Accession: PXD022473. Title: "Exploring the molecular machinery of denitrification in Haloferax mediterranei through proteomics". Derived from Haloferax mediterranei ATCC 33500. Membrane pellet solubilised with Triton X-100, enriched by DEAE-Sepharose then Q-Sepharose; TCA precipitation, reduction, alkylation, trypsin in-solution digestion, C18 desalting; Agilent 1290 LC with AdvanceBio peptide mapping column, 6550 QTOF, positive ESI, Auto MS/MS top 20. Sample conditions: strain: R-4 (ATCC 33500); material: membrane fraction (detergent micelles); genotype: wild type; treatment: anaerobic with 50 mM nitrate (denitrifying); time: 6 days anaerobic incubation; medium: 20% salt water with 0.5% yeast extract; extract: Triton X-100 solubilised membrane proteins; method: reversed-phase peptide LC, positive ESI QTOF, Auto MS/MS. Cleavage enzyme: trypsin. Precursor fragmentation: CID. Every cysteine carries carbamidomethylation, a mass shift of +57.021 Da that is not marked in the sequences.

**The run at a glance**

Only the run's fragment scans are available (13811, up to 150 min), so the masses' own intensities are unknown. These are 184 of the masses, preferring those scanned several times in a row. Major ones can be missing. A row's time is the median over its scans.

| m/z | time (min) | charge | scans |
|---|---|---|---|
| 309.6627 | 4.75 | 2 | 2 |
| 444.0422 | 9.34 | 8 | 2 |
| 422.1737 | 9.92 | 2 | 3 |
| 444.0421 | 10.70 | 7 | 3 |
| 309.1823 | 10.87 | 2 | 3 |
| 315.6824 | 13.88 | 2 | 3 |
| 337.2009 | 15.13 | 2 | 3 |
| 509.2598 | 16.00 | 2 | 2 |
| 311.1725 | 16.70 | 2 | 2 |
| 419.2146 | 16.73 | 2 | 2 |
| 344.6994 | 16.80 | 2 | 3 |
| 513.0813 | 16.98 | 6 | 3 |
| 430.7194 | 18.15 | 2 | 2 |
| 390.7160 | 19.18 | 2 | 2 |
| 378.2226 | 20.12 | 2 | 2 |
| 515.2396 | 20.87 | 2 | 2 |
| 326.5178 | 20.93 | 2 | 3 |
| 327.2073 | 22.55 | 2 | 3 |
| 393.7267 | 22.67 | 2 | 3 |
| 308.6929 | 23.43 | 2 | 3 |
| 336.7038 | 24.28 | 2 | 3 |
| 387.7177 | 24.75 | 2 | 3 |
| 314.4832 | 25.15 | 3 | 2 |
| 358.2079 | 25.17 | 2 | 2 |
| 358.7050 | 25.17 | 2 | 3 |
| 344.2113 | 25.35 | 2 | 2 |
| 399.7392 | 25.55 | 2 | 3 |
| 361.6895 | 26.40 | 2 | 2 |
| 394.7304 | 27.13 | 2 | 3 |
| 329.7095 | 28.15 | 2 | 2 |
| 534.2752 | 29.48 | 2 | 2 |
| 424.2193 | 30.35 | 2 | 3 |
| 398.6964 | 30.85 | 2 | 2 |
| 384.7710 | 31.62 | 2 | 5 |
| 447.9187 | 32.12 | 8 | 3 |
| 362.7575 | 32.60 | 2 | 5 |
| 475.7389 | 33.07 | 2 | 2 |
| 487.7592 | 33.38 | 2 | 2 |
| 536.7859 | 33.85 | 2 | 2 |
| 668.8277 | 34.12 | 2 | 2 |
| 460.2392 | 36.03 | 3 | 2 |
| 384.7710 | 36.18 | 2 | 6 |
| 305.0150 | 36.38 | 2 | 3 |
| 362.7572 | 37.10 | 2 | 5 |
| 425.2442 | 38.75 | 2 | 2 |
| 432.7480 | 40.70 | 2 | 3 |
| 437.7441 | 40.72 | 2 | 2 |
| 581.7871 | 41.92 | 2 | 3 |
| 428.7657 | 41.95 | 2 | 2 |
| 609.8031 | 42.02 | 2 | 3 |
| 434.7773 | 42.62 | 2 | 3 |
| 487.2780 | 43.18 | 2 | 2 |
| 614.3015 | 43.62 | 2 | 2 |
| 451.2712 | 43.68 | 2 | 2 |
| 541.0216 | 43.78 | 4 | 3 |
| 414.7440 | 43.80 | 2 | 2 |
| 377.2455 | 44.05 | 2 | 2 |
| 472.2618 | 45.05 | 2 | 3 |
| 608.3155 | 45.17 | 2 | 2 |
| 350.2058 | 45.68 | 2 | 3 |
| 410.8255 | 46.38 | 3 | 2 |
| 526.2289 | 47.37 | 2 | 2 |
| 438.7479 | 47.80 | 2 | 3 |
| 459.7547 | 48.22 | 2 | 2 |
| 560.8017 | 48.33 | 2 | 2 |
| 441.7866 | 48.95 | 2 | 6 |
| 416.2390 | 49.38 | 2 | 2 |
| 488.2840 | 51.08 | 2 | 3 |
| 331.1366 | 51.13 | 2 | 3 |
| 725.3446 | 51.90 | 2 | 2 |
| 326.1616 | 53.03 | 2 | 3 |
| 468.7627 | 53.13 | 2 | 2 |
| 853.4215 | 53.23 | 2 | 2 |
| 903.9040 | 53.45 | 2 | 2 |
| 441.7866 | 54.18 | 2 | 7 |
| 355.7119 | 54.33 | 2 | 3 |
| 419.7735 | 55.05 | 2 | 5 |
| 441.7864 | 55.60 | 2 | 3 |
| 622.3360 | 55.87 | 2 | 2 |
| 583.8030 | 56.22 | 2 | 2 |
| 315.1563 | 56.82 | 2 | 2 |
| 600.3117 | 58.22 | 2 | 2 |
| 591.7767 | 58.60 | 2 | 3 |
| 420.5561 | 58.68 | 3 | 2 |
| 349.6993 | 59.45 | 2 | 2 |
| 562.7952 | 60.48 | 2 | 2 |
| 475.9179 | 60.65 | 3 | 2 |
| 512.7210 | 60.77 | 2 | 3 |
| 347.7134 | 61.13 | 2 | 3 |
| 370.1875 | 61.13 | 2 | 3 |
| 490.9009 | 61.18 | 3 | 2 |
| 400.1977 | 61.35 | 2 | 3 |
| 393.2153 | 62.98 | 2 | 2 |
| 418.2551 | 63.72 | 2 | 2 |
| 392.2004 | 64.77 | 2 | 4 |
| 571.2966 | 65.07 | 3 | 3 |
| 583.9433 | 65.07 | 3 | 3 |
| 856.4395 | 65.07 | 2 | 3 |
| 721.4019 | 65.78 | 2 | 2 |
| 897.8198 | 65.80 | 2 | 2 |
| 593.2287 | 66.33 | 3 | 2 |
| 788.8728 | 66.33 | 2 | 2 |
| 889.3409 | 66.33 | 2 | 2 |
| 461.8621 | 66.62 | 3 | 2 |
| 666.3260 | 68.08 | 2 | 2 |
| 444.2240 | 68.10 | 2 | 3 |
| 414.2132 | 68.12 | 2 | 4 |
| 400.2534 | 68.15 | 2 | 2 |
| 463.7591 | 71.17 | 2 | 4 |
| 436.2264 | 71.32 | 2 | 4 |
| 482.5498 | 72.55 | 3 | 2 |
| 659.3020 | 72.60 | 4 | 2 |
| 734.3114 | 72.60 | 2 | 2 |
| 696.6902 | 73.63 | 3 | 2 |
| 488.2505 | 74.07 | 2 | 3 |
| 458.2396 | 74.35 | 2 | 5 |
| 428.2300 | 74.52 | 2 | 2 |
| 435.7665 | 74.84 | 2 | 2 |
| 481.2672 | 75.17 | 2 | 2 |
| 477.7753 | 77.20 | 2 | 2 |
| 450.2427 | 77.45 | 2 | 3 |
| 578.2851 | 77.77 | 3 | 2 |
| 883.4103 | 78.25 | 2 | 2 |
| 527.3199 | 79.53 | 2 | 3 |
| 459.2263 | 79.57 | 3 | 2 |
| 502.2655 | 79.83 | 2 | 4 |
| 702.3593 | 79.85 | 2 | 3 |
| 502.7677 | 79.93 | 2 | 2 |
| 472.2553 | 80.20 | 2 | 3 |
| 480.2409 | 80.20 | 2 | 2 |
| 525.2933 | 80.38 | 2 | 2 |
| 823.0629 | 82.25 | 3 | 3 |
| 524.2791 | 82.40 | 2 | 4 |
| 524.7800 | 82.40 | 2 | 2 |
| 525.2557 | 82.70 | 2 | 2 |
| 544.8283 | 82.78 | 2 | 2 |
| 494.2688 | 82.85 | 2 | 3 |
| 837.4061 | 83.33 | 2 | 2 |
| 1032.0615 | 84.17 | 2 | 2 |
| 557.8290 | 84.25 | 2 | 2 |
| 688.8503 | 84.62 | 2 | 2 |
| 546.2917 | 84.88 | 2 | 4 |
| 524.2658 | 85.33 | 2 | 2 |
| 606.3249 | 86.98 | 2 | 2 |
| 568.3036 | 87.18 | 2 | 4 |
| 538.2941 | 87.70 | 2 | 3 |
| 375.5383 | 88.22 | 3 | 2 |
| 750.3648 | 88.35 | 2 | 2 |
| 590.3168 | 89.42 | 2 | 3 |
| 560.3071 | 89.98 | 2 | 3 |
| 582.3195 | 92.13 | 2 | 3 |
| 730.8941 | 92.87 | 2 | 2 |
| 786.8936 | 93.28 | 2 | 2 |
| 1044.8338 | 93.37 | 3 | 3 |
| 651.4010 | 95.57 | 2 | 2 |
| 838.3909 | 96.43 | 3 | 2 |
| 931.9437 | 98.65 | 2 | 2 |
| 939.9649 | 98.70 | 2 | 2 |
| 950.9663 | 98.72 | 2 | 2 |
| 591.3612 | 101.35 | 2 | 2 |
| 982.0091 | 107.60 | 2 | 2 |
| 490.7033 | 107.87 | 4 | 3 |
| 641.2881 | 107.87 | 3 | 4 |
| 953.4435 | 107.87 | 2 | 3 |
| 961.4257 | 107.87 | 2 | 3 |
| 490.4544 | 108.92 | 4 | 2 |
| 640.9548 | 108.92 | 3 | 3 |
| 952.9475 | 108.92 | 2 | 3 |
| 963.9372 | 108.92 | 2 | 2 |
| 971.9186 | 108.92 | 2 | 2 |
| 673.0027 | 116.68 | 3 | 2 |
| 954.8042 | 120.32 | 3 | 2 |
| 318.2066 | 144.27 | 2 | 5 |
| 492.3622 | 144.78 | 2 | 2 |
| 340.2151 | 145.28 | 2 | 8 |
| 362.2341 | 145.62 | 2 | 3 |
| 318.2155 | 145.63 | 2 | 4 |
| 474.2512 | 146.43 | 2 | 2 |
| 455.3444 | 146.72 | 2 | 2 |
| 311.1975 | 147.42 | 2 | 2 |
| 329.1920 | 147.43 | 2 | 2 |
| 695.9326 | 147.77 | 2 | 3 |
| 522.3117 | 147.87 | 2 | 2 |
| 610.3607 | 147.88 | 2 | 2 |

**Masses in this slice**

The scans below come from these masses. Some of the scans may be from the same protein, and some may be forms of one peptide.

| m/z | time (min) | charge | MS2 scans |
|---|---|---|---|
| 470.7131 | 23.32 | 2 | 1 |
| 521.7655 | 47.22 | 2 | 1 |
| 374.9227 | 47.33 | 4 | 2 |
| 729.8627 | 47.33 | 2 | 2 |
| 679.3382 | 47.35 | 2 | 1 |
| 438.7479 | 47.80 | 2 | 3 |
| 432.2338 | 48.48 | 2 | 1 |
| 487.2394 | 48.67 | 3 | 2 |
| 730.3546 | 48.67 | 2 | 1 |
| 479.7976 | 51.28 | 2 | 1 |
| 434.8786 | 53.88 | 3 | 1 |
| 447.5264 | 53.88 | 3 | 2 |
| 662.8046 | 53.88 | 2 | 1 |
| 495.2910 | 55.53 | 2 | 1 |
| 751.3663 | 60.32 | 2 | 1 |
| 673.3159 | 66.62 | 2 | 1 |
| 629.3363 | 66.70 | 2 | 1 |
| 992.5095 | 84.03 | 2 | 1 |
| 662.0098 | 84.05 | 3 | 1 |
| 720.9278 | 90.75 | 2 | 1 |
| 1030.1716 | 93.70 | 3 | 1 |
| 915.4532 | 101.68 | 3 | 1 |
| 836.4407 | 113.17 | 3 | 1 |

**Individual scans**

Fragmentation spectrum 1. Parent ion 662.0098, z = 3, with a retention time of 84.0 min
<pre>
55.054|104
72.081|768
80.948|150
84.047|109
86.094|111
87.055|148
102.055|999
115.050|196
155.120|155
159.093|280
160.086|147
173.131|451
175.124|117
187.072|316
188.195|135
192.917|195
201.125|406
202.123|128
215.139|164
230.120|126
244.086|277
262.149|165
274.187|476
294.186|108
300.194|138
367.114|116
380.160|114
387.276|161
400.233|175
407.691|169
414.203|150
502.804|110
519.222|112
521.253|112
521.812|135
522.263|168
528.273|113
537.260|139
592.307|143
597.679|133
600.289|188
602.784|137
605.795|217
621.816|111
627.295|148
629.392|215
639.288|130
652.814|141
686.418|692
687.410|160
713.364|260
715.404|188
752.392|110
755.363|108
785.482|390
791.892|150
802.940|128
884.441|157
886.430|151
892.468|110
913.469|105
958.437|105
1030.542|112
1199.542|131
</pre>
Peaks accounted for:
* 274.187 = y2
* 387.276 = y3
* 629.392 = y5
* 686.418 = y6
* 785.482 = y7
* 892.468 = y18(2+)
* 201.125 = b2
* 300.194 = b3
* 600.289 = b6
* 1199.542 = b13
* 752.392 = b8-H2O
* 173.131 = a2
* 72.081 = imm. V
* 86.094 = imm. L/I
* 102.055 = imm. E
First choice: TVVGDQLGDAGGEVGELLVR (0.90)
From: Acyl-CoA synthetase (faa1, I3R642)

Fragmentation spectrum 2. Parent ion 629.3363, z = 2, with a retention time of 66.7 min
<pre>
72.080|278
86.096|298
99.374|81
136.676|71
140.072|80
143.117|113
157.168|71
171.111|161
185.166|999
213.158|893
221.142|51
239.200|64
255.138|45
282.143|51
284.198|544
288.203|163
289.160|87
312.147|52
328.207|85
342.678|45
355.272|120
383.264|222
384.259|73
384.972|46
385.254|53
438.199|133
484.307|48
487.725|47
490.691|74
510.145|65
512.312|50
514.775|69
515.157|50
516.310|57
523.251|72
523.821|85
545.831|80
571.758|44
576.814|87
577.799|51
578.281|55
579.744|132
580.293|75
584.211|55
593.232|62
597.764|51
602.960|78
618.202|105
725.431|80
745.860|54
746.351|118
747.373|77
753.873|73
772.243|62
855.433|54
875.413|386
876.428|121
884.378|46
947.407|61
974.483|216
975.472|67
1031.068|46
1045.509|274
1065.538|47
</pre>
Peaks accounted for:
* 288.203 = y2
* 516.310 = y4
* 875.413 = y7
* 974.483 = y8
* 1045.509 = y9
* 213.158 = b2
* 284.198 = b3
* 383.264 = b4
* 512.312 = b5
* 855.433 = b8
* 1065.538 = b10-H2O
* 185.166 = a2
* 355.272 = a4
* 143.117 = int. AV-CO
* 171.111 = int. AV
* 72.080 = imm. V
* 86.096 = imm. L/I
First choice: VLAVEDDLDLR (0.99)
From: Acyl-CoA synthetase (faa1, I3R642)

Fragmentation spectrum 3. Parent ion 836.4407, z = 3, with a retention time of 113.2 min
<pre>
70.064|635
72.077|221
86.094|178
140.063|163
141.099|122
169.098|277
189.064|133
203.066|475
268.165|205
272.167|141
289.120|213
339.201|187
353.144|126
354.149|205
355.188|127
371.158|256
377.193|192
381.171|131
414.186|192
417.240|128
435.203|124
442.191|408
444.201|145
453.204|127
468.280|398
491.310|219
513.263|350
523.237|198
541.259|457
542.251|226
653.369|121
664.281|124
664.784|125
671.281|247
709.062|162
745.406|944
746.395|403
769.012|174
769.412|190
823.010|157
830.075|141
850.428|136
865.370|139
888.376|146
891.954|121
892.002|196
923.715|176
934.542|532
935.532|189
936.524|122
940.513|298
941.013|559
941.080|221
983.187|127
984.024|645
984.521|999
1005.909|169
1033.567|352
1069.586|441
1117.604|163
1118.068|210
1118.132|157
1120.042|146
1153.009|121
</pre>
Peaks accounted for:
* 417.240 = y3
* 653.369 = y5
* 934.542 = y8
* 892.002 = y16(2+)
* 940.513 = y17(2+)
* 984.024 = y18(2+)
* 1033.567 = y19(2+)
* 1117.604 = y21(2+)
* 745.406 = y21(3+)
* 203.066 = b2
* 371.158 = b4
* 442.191 = b5
* 541.259 = b6
* 353.144 = b4-H2O
* 513.263 = a6
* 268.165 = int. PAV
* 339.201 = int. APAV
* 70.064 = imm. P
* 86.094 = imm. L/I
* 941.013 = y17(2+) isotope
* 984.521 = y18(2+) isotope
First choice: SDAPAVSPDSVSLSFLPLAHVLER (0.90)
From: Acyl-CoA synthetase (faa1, I3R642)

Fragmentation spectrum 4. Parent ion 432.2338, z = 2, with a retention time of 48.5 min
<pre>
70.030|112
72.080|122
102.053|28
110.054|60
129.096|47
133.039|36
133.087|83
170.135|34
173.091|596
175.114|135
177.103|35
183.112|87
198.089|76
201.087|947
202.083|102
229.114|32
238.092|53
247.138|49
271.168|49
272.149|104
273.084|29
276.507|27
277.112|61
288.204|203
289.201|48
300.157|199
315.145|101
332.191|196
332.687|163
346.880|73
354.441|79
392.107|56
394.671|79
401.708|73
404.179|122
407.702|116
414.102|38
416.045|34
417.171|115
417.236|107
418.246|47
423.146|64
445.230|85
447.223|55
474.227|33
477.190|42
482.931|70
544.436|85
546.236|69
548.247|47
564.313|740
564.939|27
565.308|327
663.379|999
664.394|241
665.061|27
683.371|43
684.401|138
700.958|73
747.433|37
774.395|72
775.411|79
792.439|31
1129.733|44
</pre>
Peaks accounted for:
* 288.204 = y2
* 564.313 = y4
* 663.379 = y5
* 332.191 = y5(2+)
* 792.439 = y6
* 201.087 = b2
* 300.157 = b3
* 447.223 = b4
* 775.411 = y6-NH3
* 173.091 = a2
* 72.080 = imm. V
First choice: AEVFEIR (0.95)
From: Potassium transporter Trk (trkA1, I3R0Q1)

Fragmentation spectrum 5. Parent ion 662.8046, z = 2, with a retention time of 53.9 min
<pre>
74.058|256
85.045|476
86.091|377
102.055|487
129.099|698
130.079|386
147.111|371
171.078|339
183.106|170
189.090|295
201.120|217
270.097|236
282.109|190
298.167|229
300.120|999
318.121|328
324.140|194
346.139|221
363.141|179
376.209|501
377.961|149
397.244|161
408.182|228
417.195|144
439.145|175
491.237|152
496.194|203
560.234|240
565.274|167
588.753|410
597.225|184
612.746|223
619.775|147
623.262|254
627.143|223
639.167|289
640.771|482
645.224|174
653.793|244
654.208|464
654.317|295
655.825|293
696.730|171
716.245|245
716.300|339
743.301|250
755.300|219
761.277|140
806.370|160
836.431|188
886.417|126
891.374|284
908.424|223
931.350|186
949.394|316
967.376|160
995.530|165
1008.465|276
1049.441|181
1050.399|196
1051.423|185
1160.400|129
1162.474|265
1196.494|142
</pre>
Peaks accounted for: -
First choice: unassigned

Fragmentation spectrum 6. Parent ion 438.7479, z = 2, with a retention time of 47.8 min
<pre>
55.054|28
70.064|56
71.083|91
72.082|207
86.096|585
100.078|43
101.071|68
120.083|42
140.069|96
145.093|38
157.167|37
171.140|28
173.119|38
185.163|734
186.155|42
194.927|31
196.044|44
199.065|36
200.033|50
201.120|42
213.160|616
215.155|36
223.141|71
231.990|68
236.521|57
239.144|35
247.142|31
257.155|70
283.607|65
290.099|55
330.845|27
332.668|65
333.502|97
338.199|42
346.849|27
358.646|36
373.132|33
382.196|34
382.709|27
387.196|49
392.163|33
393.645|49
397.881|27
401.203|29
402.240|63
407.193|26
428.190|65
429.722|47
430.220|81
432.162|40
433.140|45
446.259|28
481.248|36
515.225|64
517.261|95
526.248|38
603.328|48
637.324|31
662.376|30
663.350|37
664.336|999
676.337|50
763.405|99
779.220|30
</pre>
Peaks accounted for:
* 402.240 = y3
* 517.261 = y4
* 664.336 = y5
* 332.668 = y5(2+)
* 763.405 = y6
* 213.160 = b2
* 257.155 = y2-NH3
* 185.163 = a2
* 247.142 = int. VF
* 72.082 = imm. V
* 86.096 = imm. L/I
* 101.071 = imm. Q
* 120.083 = imm. F
First choice: LVFDQVR (0.55); something unlisted (0.45)
From: Acyl-CoA synthetase (faa1, I3R642), if the peptide is right

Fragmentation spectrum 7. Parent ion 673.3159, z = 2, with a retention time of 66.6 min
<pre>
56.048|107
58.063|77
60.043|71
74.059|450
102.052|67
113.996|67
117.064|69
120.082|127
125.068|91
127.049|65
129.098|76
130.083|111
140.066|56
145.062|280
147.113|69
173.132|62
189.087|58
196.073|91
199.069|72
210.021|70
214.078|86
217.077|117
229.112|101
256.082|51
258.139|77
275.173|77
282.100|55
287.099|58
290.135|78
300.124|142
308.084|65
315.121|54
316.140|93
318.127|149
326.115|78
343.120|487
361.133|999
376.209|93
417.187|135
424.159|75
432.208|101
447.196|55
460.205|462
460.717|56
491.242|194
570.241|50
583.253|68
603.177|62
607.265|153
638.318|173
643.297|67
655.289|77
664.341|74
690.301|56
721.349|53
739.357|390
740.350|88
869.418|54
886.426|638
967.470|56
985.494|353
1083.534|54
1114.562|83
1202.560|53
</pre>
Peaks accounted for:
* 147.113 = y1
* 275.173 = y2
* 491.242 = y4
* 638.318 = y5
* 739.357 = y6
* 886.426 = y7
* 985.494 = y8
* 1114.562 = y9
* 145.062 = b1
* 361.133 = b3
* 460.205 = b4
* 607.265 = b5
* 721.349 = y6-H2O
* 869.418 = y7-NH3
* 967.470 = y8-H2O
* 214.078 = b2-H2O
* 343.120 = b3-H2O
* 690.301 = b6-H2O
* 117.064 = a1
* 432.208 = a4
* 74.059 = imm. T
* 120.082 = imm. F
First choice: [Carbamyl]-TSEVFTFDTQK (0.90)
From: PGF-CTERM sorting domain-containing protein (HFX_2459, I3R7D4)

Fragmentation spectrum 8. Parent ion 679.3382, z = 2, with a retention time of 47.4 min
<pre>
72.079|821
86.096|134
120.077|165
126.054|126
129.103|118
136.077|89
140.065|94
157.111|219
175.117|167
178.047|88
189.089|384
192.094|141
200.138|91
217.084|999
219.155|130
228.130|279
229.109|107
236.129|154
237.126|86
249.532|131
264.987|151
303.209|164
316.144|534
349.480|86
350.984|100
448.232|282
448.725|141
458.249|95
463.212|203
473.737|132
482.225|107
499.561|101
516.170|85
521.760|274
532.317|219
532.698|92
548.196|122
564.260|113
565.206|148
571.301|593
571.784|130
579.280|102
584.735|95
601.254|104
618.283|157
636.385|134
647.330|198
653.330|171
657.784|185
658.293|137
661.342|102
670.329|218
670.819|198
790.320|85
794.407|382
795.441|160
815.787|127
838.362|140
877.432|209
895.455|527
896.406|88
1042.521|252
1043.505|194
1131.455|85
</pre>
Peaks accounted for:
* 175.117 = y1
* 303.209 = y2
* 532.317 = y4
* 647.330 = y5
* 794.407 = y6
* 895.455 = y7
* 448.232 = y7(2+)
* 1042.521 = y8
* 521.760 = y8(2+)
* 571.301 = y9(2+)
* 217.084 = b2
* 316.144 = b3
* 463.212 = b4
* 564.260 = b5
* 877.432 = y7-H2O
* 189.089 = a2
* 670.329 = precursor-H2O(2+)
* 670.819 = precursor-NH3(2+)
* 72.079 = imm. V
* 120.077 = imm. F
First choice: SEVFTFDTQKR (0.99)
From: PGF-CTERM sorting domain-containing protein (HFX_2459, I3R7D4)

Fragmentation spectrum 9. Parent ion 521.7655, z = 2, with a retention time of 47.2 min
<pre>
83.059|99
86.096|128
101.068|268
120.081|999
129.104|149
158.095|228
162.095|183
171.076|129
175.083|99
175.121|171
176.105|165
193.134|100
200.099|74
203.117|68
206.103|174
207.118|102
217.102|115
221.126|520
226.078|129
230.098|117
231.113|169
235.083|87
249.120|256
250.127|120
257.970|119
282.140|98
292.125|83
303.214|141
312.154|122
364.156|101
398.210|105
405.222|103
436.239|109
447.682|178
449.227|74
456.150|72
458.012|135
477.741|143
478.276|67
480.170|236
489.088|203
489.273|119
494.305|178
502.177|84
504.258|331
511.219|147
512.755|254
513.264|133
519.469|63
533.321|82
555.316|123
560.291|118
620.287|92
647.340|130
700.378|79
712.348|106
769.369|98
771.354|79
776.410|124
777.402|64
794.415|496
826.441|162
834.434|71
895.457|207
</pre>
Compared with scan 8, this peptide measures about 315.15 Da lighter. The peaks in common include scan 8's y1, y2, y5, y6 and y7. Shifted by that mass: scan 8's b5 to 249.120 (b2 here).
Peaks accounted for:
* 175.121 = y1
* 303.214 = y2
* 647.340 = y5
* 794.415 = y6
* 895.457 = y7
* 249.120 = b2
* 511.219 = b4
* 158.095 = y1-NH3
* 776.410 = y6-H2O
* 777.402 = y6-NH3
* 231.113 = b2-H2O
* 221.126 = a2
* 512.755 = precursor-H2O(2+)
* 513.264 = precursor-NH3(2+)
* 120.081 = imm. F
First choice: FTFDTQKR (0.99)
From: PGF-CTERM sorting domain-containing protein (HFX_2459, I3R7D4)

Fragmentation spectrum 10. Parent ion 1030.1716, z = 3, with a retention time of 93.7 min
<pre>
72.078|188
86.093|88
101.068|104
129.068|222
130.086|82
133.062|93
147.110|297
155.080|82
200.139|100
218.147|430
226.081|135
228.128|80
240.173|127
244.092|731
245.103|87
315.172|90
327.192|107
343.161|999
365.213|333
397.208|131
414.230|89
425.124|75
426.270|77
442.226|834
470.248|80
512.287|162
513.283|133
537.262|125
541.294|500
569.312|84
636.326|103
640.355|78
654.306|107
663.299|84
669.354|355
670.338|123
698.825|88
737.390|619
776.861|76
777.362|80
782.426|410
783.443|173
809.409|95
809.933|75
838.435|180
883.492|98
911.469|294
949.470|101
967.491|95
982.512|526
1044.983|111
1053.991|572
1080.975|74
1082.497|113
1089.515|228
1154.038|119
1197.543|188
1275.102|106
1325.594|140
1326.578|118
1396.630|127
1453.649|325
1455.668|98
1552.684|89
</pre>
Peaks accounted for:
* 147.110 = y1
* 218.147 = y2
* 365.213 = y3
* 512.287 = y4
* 640.355 = y5
* 737.390 = y6
* 838.435 = y7
* 967.491 = y8
* 1082.497 = y9
* 1197.543 = y10
* 1325.594 = y11
* 663.299 = y11(2+)
* 1396.630 = y12
* 698.825 = y12(2+)
* 1453.649 = y13
* 776.861 = y14(2+)
* 1053.991 = y20(2+)
* 1089.515 = y21(2+)
* 1154.038 = y22(2+)
* 244.092 = b2
* 343.161 = b3
* 442.226 = b4
* 541.294 = b5
* 669.354 = b6
* 782.426 = b7
* 911.469 = b8
* 982.512 = b9
* 130.086 = y1-NH3
* 200.139 = y2-H2O
* 949.470 = y8-H2O
* 654.306 = y11-H2O(2+)
* 1044.983 = y20-H2O(2+)
* 226.081 = b2-H2O
* 315.172 = a3
* 414.230 = a4
* 155.080 = int. PG
* 397.208 = int. PGLE
* 426.270 = int. QVVV
* 72.078 = imm. V
* 86.093 = imm. L/I
* 777.362 = y14(2+) isotope
First choice: DQVVVQIEAPGLEGTVGAQDDETPQFFAK (0.99)
From: PGF-CTERM sorting domain-containing protein (HFX_2459, I3R7D4)

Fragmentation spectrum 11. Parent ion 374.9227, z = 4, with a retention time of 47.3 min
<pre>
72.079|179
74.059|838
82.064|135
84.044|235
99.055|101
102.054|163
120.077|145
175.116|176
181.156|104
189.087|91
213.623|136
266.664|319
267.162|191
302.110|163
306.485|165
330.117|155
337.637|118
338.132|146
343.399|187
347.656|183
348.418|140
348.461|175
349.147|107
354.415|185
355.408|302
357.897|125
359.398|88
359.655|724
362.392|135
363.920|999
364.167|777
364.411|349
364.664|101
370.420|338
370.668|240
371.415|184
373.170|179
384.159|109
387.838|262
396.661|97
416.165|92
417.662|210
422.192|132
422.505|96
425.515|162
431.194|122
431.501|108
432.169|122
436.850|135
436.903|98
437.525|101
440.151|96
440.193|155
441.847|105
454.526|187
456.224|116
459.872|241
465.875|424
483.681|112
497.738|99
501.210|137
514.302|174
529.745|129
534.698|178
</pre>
Peaks accounted for: -
First choice: unassigned

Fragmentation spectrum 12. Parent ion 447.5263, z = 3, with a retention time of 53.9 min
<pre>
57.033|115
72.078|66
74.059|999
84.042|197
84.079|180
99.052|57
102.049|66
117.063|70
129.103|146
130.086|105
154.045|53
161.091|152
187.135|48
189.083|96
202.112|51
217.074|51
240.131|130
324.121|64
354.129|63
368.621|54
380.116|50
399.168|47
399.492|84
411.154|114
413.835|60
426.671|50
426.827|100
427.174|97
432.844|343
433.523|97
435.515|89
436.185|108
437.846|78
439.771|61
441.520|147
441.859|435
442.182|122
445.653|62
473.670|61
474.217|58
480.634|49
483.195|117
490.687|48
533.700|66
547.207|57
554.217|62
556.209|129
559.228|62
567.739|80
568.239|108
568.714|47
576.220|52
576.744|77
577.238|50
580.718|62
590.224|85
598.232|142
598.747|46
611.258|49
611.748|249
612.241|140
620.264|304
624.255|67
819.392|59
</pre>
Peaks accounted for: -
First choice: none found

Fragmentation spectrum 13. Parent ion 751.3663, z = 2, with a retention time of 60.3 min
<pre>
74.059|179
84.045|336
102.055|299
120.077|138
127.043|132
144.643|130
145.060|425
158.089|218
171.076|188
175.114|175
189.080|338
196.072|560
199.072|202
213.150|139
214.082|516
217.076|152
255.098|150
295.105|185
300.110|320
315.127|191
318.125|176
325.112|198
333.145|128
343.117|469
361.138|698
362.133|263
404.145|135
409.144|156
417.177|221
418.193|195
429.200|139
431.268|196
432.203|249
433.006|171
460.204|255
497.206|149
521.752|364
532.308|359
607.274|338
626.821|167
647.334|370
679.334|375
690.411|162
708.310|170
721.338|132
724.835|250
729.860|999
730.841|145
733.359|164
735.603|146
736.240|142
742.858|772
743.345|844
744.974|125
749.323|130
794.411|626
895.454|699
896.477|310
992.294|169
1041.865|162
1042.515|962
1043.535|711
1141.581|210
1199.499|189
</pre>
Relative to scan 7, the neutral mass is about 156.10 Da heavier. Shared peaks include that scan's b1, b3, b4 and b5. Shifted by that mass: that scan's y2 to 431.268 (y3 here), y4 to 647.334 (y5 here), y5 to 794.411 (y6 here), y6 to 895.454 (y7 here), y7 to 1042.515 (y8 here).
Peaks accounted for:
* 175.114 = y1
* 431.268 = y3
* 532.308 = y4
* 647.334 = y5
* 794.411 = y6
* 895.454 = y7
* 1042.515 = y8
* 1141.581 = y9
* 679.334 = y11(2+)
* 145.060 = b1
* 361.138 = b3
* 460.204 = b4
* 607.274 = b5
* 708.310 = b6
* 1199.499 = b10
* 158.089 = y1-NH3
* 626.821 = y10-H2O(2+)
* 214.082 = b2-H2O
* 343.117 = b3-H2O
* 333.145 = a3
* 432.203 = a4
* 742.858 = precursor-NH3(2+)
* 74.059 = imm. T
* 84.045 = imm. E-H2O
* 102.055 = imm. E
* 120.077 = imm. F
First choice: [Carbamyl]-TSEVFTFDTQKR (0.90)
From: PGF-CTERM sorting domain-containing protein (HFX_2459, I3R7D4)

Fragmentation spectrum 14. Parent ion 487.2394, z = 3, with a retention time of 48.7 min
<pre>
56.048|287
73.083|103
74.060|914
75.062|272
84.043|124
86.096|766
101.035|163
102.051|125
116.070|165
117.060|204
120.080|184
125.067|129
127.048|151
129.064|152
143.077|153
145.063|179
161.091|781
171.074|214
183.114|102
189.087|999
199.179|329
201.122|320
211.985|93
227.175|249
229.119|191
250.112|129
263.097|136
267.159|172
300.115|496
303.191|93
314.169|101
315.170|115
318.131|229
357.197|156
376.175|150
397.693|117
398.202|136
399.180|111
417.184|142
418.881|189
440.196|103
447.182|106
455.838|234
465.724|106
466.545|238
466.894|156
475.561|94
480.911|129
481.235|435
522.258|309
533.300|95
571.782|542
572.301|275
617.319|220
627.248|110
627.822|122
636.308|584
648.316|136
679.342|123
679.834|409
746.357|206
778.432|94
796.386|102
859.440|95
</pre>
Peaks accounted for:
* 533.300 = y4
* 267.159 = y4(2+)
* 398.202 = y6(2+)
* 522.258 = y8(2+)
* 636.308 = y10(2+)
* 679.834 = y11(2+)
* 189.087 = b2
* 318.131 = b3
* 171.074 = b2-H2O
* 300.115 = b3-H2O
* 399.180 = b4-H2O
* 74.060 = a1
* 161.091 = a2
* 481.235 = precursor-H2O(3+)
* 201.122 = int. EV-CO
* 229.119 = int. EV
* 84.043 = imm. E-H2O
* 120.080 = imm. F
First choice: TSEVFTFDTQ[Deamidated]KR (0.90)
From: PGF-CTERM sorting domain-containing protein (HFX_2459, I3R7D4)

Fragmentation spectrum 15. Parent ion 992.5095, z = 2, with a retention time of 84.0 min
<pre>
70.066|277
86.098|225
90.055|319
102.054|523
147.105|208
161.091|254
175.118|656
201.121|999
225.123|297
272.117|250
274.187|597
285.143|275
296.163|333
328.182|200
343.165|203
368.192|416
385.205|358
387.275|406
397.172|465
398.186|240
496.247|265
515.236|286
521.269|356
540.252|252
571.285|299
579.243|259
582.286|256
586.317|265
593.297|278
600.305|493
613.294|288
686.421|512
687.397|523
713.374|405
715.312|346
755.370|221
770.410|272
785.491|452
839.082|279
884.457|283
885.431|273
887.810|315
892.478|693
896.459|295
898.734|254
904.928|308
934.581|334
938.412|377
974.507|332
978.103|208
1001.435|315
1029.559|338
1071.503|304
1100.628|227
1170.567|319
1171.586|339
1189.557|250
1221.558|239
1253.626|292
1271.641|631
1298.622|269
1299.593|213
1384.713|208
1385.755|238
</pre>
The same neutral mass as scan 1, at another charge and at about the same time. Recurring here: that scan's b2, y2, y3, y6, y7 and y18(2+).
Peaks accounted for:
* 175.118 = y1
* 274.187 = y2
* 387.275 = y3
* 686.421 = y6
* 785.491 = y7
* 1271.641 = y13
* 892.478 = y18(2+)
* 201.121 = b2
* 600.305 = b6
* 713.374 = b7
* 770.410 = b8
* 885.431 = b9
* 1298.622 = b14
* 1253.626 = y13-H2O
* 582.286 = b6-H2O
* 86.098 = imm. L/I
* 102.054 = imm. E
First choice: TVVGDQLGDAGGEVGELLVR (0.90)
From: Acyl-CoA synthetase (faa1, I3R642)

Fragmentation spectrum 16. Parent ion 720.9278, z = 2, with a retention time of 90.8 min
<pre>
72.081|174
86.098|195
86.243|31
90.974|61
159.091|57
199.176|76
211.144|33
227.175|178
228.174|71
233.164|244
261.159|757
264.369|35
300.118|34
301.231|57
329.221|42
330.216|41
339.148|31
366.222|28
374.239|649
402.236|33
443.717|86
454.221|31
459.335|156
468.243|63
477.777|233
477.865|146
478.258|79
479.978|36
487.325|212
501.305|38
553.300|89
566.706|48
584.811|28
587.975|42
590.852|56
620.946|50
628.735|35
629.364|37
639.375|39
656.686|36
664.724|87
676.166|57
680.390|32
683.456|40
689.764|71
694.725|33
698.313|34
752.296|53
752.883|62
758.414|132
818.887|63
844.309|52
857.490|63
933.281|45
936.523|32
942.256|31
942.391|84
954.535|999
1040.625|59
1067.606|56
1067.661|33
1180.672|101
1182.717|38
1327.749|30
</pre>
Peaks accounted for:
* 402.236 = y3
* 501.305 = y4
* 629.364 = y6
* 758.414 = y7
* 857.490 = y8
* 954.535 = y9
* 477.777 = y9(2+)
* 1067.606 = y10
* 590.852 = y11(2+)
* 1327.749 = y12
* 261.159 = b2
* 374.239 = b3
* 487.325 = b4
* 683.456 = b6
* 936.523 = y9-H2O
* 233.164 = a2
* 211.144 = int. LP
* 227.175 = int. IL
* 72.081 = imm. V
* 86.098 = imm. L/I
First choice: IFILPVEGAVQVR (0.99)
From: Nitrogen regulatory protein GlnK1 (glnK1, B8ZYW0)

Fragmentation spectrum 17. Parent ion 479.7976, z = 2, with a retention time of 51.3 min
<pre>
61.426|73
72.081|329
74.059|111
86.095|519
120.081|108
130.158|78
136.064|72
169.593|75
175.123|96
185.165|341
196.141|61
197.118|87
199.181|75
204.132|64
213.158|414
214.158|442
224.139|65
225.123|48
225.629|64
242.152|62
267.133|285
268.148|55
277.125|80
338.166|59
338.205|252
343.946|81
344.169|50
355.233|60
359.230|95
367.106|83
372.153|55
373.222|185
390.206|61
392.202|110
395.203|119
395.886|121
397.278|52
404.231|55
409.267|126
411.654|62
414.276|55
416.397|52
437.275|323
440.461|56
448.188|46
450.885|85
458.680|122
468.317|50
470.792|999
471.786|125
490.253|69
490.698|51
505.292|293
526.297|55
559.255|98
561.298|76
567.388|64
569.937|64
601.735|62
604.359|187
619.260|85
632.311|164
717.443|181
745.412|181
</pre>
Peaks accounted for:
* 204.132 = y2
* 505.292 = y5
* 604.359 = y6
* 717.443 = y7
* 359.230 = y7(2+)
* 242.152 = b2
* 355.233 = b3
* 567.388 = b5
* 224.139 = b2-H2O
* 225.123 = b2-NH3
* 338.205 = b3-NH3
* 437.275 = b4-NH3
* 214.158 = a2
* 470.792 = precursor-H2O(2+)
* 185.165 = int. LV-CO
* 213.158 = int. LV
* 72.081 = imm. V
* 74.059 = imm. T
* 86.095 = imm. L/I
First choice: QILVLSTGK (0.98)
From: Acyl-CoA synthetase (faa1, I3R642)

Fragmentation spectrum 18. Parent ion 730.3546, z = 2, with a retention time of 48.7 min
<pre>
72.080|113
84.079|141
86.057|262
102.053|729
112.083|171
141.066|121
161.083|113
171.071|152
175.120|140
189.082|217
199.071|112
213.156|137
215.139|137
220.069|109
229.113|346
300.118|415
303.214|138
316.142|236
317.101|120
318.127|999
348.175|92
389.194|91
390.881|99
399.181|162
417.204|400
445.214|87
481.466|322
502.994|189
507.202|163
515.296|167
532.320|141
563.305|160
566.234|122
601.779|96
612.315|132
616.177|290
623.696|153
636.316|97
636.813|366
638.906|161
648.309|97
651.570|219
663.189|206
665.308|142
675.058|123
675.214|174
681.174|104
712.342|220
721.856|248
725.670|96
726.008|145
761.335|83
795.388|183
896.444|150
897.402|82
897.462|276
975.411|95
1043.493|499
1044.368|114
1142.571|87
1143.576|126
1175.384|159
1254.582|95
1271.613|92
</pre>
Peaks accounted for:
* 175.120 = y1
* 303.214 = y2
* 795.388 = y6
* 896.444 = y7
* 1043.493 = y8
* 1142.571 = y9
* 1271.613 = y10
* 636.316 = y10(2+)
* 318.127 = b3
* 417.204 = b4
* 665.308 = b6
* 515.296 = y4-H2O
* 389.194 = y6-H2O(2+)
* 1254.582 = y10-NH3
* 300.118 = b3-H2O
* 399.181 = b4-H2O
* 721.856 = precursor-NH3(2+)
* 72.080 = imm. V
* 84.079 = imm. K-NH3
* 102.053 = imm. E
First choice: TSEVFTFDTQ[Deamidated]KR (0.35); something unlisted (0.65)
From: PGF-CTERM sorting domain-containing protein (HFX_2459, I3R7D4), if the peptide is right

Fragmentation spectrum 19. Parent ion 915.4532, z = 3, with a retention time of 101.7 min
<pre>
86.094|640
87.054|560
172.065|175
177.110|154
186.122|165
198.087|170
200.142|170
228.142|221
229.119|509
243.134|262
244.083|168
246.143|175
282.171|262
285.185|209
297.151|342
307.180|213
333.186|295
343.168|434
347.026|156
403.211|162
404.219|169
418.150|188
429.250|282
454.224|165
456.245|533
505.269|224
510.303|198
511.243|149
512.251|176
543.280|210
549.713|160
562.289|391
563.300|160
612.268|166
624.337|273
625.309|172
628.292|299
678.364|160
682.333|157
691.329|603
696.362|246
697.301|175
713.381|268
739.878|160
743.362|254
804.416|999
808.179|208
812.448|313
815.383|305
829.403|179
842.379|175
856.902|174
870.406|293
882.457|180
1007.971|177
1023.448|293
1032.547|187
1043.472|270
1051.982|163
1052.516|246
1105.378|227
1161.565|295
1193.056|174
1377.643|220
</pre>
Peaks accounted for:
* 333.186 = y3
* 404.219 = y4
* 505.269 = y5
* 562.289 = y6
* 691.329 = y7
* 804.416 = y8
* 1032.547 = y10
* 1161.565 = y11
* 229.119 = b2
* 456.245 = b4
* 543.280 = b5
* 713.381 = b7
* 812.448 = b8
* 1007.971 = y19-NH3(2+)
* 624.337 = b6-H2O
* 625.309 = b6-NH3
* 696.362 = b7-NH3
* 86.094 = imm. L/I
* 87.054 = imm. N
First choice: DLNLSVAVDDLNVTNEDIIEGTASAR (0.99)
From: PGF-CTERM sorting domain-containing protein (HFX_2459, I3R7D4)

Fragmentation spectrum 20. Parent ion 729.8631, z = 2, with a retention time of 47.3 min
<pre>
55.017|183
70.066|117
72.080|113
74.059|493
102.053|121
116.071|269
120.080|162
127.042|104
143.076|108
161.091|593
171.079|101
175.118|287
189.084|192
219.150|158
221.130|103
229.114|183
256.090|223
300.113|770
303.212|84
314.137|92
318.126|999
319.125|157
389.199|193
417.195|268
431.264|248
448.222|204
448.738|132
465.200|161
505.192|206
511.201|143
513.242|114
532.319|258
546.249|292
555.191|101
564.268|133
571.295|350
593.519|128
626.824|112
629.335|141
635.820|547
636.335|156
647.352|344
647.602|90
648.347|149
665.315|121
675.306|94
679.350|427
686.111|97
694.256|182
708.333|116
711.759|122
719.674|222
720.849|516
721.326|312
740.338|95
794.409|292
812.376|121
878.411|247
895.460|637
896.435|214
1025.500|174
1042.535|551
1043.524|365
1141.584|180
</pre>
Compared with scan 14, the neutral mass is about 0.98 Da lighter. Shared peaks include scan 14's b2 and b3. Moved by the same mass, divided by the ion's charge: that scan's y4 to 532.319, y10(2+) to 635.820, y11(2+) to 679.350.
Peaks accounted for:
* 175.118 = y1
* 303.212 = y2
* 431.264 = y3
* 532.319 = y4
* 647.352 = y5
* 794.409 = y6
* 895.460 = y7
* 1042.535 = y8
* 1141.584 = y9
* 571.295 = y9(2+)
* 635.820 = y10(2+)
* 679.350 = y11(2+)
* 189.084 = b2
* 318.126 = b3
* 417.195 = b4
* 564.268 = b5
* 665.315 = b6
* 812.376 = b7
* 629.335 = y5-H2O
* 389.199 = y6-NH3(2+)
* 1025.500 = y8-NH3
* 626.824 = y10-H2O(2+)
* 171.079 = b2-H2O
* 300.113 = b3-H2O
* 546.249 = b5-H2O
* 74.059 = a1
* 161.091 = a2
* 720.849 = precursor-H2O(2+)
* 72.080 = imm. V
* 102.053 = imm. E
* 120.080 = imm. F
First choice: TSEVFTFDTQKR (0.99)
From: PGF-CTERM sorting domain-containing protein (HFX_2459, I3R7D4)

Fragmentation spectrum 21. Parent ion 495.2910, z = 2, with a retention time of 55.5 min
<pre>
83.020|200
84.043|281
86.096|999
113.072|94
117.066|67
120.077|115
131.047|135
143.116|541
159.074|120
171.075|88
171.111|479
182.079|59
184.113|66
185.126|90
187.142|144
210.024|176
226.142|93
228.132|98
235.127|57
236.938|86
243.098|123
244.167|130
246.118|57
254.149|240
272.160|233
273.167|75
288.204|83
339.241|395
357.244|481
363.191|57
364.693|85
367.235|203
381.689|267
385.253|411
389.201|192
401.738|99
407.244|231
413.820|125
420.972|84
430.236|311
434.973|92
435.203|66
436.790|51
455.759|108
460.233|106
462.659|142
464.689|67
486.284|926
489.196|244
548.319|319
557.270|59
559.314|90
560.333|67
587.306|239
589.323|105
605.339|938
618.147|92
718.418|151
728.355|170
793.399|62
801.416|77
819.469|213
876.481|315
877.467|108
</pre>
Peaks accounted for:
* 288.204 = y2
* 385.253 = y3
* 548.319 = y4
* 718.418 = y6
* 819.469 = y7
* 876.481 = y8
* 171.111 = b2
* 272.160 = b3
* 605.339 = b6
* 430.236 = y8-NH3(2+)
* 254.149 = b3-H2O
* 367.235 = b4-H2O
* 143.116 = a2
* 244.167 = a3
* 486.284 = precursor-H2O(2+)
* 159.074 = int. GT
* 86.096 = imm. L/I
First choice: IGTIGYPLR (0.99)
From: Acyl-CoA synthetase (faa1, I3R642)

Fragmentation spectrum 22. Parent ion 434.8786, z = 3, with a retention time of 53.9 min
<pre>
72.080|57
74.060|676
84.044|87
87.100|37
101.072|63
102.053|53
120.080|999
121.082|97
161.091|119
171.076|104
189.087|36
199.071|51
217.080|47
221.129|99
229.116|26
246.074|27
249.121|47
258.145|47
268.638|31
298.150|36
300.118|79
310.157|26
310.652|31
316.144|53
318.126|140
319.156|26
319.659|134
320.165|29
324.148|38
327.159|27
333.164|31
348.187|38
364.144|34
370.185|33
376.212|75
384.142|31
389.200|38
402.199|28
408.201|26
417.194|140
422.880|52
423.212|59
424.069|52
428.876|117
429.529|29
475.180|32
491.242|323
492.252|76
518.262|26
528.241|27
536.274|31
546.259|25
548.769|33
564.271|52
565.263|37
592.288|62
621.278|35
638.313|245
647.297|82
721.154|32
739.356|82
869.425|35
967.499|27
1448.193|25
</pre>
Against scan 7, this peptide measures about 43.00 Da lighter. Shared peaks include scan 7's y4, y5 and y6. Moved by the same mass: that scan's b3 to 318.126, b4 to 417.194, b5 to 564.271.
Peaks accounted for:
* 74.060 = y1(2+)
* 376.212 = y3
* 491.242 = y4
* 638.313 = y5
* 319.659 = y5(2+)
* 739.356 = y6
* 370.185 = y6(2+)
* 189.087 = b2
* 318.126 = b3
* 417.194 = b4
* 564.271 = b5
* 258.145 = y2-NH3
* 621.278 = y5-NH3
* 310.652 = y5-H2O(2+)
* 967.499 = y8-H2O
* 548.769 = y9-H2O(2+)
* 592.288 = y10-H2O(2+)
* 171.076 = b2-H2O
* 300.118 = b3-H2O
* 546.259 = b5-H2O
* 647.297 = b6-H2O
* 161.091 = a2
* 389.200 = a4
* 428.876 = precursor-H2O(3+)
* 199.071 = int. SE-H2O
* 217.080 = int. SE
* 229.116 = int. EV
* 249.121 = int. FT
* 348.187 = int. VFT
* 72.080 = imm. V
* 84.044 = imm. E-H2O
* 101.072 = imm. Q
* 120.080 = imm. F
* 121.082 = imm. F isotope
First choice: TSEVFTFDTQK (0.99)
From: PGF-CTERM sorting domain-containing protein (HFX_2459, I3R7D4)

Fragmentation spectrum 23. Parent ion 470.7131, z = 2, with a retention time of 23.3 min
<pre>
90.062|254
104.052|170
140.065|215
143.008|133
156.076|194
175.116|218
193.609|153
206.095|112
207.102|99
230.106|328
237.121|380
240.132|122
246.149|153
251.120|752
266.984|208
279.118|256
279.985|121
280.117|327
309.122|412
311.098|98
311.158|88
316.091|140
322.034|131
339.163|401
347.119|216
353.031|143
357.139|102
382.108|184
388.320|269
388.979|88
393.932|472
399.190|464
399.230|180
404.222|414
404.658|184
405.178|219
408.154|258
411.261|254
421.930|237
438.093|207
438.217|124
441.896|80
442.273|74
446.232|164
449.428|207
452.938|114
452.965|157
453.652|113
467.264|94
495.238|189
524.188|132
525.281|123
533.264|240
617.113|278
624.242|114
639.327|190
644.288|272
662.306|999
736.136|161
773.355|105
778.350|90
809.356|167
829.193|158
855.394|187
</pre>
Peaks accounted for:
* 175.116 = y1
* 404.222 = y4
* 533.264 = y5
* 662.306 = y6
* 279.118 = b2
* 408.154 = b3
* 624.242 = b5
* 193.609 = y4-H2O(2+)
* 644.288 = y6-H2O
* 251.120 = a2
* 104.052 = imm. M
First choice: MFEESAAR (0.99)
From: Acyl-CoA synthetase (faa1, I3R642)

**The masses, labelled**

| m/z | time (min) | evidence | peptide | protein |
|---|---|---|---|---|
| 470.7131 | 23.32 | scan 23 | MFEESAAR | faa1 |
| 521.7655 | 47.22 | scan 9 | FTFDTQKR | PGF-CTERM sorting domain-containing protein (I3R7D4) |
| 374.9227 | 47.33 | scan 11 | unknown | - |
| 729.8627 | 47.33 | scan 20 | TSEVFTFDTQKR | PGF-CTERM sorting domain-containing protein (I3R7D4) |
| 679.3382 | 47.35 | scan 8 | SEVFTFDTQKR | PGF-CTERM sorting domain-containing protein (I3R7D4) |
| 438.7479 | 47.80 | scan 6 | LVFDQVR (uncertain) | faa1, if the peptide is right |
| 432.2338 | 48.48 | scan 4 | AEVFEIR | trkA1 |
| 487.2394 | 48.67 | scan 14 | TSEVFTFDTQ[Deamidated]KR | PGF-CTERM sorting domain-containing protein (I3R7D4) |
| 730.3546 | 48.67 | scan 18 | TSEVFTFDTQ[Deamidated]KR (only a guess) | PGF-CTERM sorting domain-containing protein (I3R7D4), if the peptide is right |
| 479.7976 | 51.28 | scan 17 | QILVLSTGK | faa1 |
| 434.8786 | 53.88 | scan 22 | TSEVFTFDTQK | PGF-CTERM sorting domain-containing protein (I3R7D4) |
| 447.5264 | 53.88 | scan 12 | unknown | - |
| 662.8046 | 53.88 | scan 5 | unknown | - |
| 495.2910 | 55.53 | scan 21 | IGTIGYPLR | faa1 |
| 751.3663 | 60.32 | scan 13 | [Carbamyl]-TSEVFTFDTQKR | PGF-CTERM sorting domain-containing protein (I3R7D4) |
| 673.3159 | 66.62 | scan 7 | [Carbamyl]-TSEVFTFDTQK | PGF-CTERM sorting domain-containing protein (I3R7D4) |
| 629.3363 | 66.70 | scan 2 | VLAVEDDLDLR | faa1 |
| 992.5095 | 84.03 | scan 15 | TVVGDQLGDAGGEVGELLVR | faa1 |
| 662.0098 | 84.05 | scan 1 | TVVGDQLGDAGGEVGELLVR | faa1 |
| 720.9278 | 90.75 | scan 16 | IFILPVEGAVQVR | glnK1 |
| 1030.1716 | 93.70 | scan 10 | DQVVVQIEAPGLEGTVGAQDDETPQFFAK | PGF-CTERM sorting domain-containing protein (I3R7D4) |
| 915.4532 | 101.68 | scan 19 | DLNLSVAVDDLNVTNEDIIEGTASAR | PGF-CTERM sorting domain-containing protein (I3R7D4) |
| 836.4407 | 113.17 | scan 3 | SDAPAVSPDSVSLSFLPLAHVLER | faa1 |

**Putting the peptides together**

- Scans 1, 2, 3, 15, 17, 21 and 23: 6 peptides of Acyl-CoA synthetase (faa1, I3R642). These scans cover residues 23-30, 151-161, 250-273, 427-435, 444-463 and 514-522 of its 667 residues. Scan 6 may belong here too.
- Scans 7, 8, 9, 10, 13, 14, 19, 20 and 22: 6 peptides of PGF-CTERM sorting domain-containing protein (HFX_2459, I3R7D4). These scans cover residues 289-300, 322-347 and 592-620 of its 904 residues. Scan 18 may belong here too.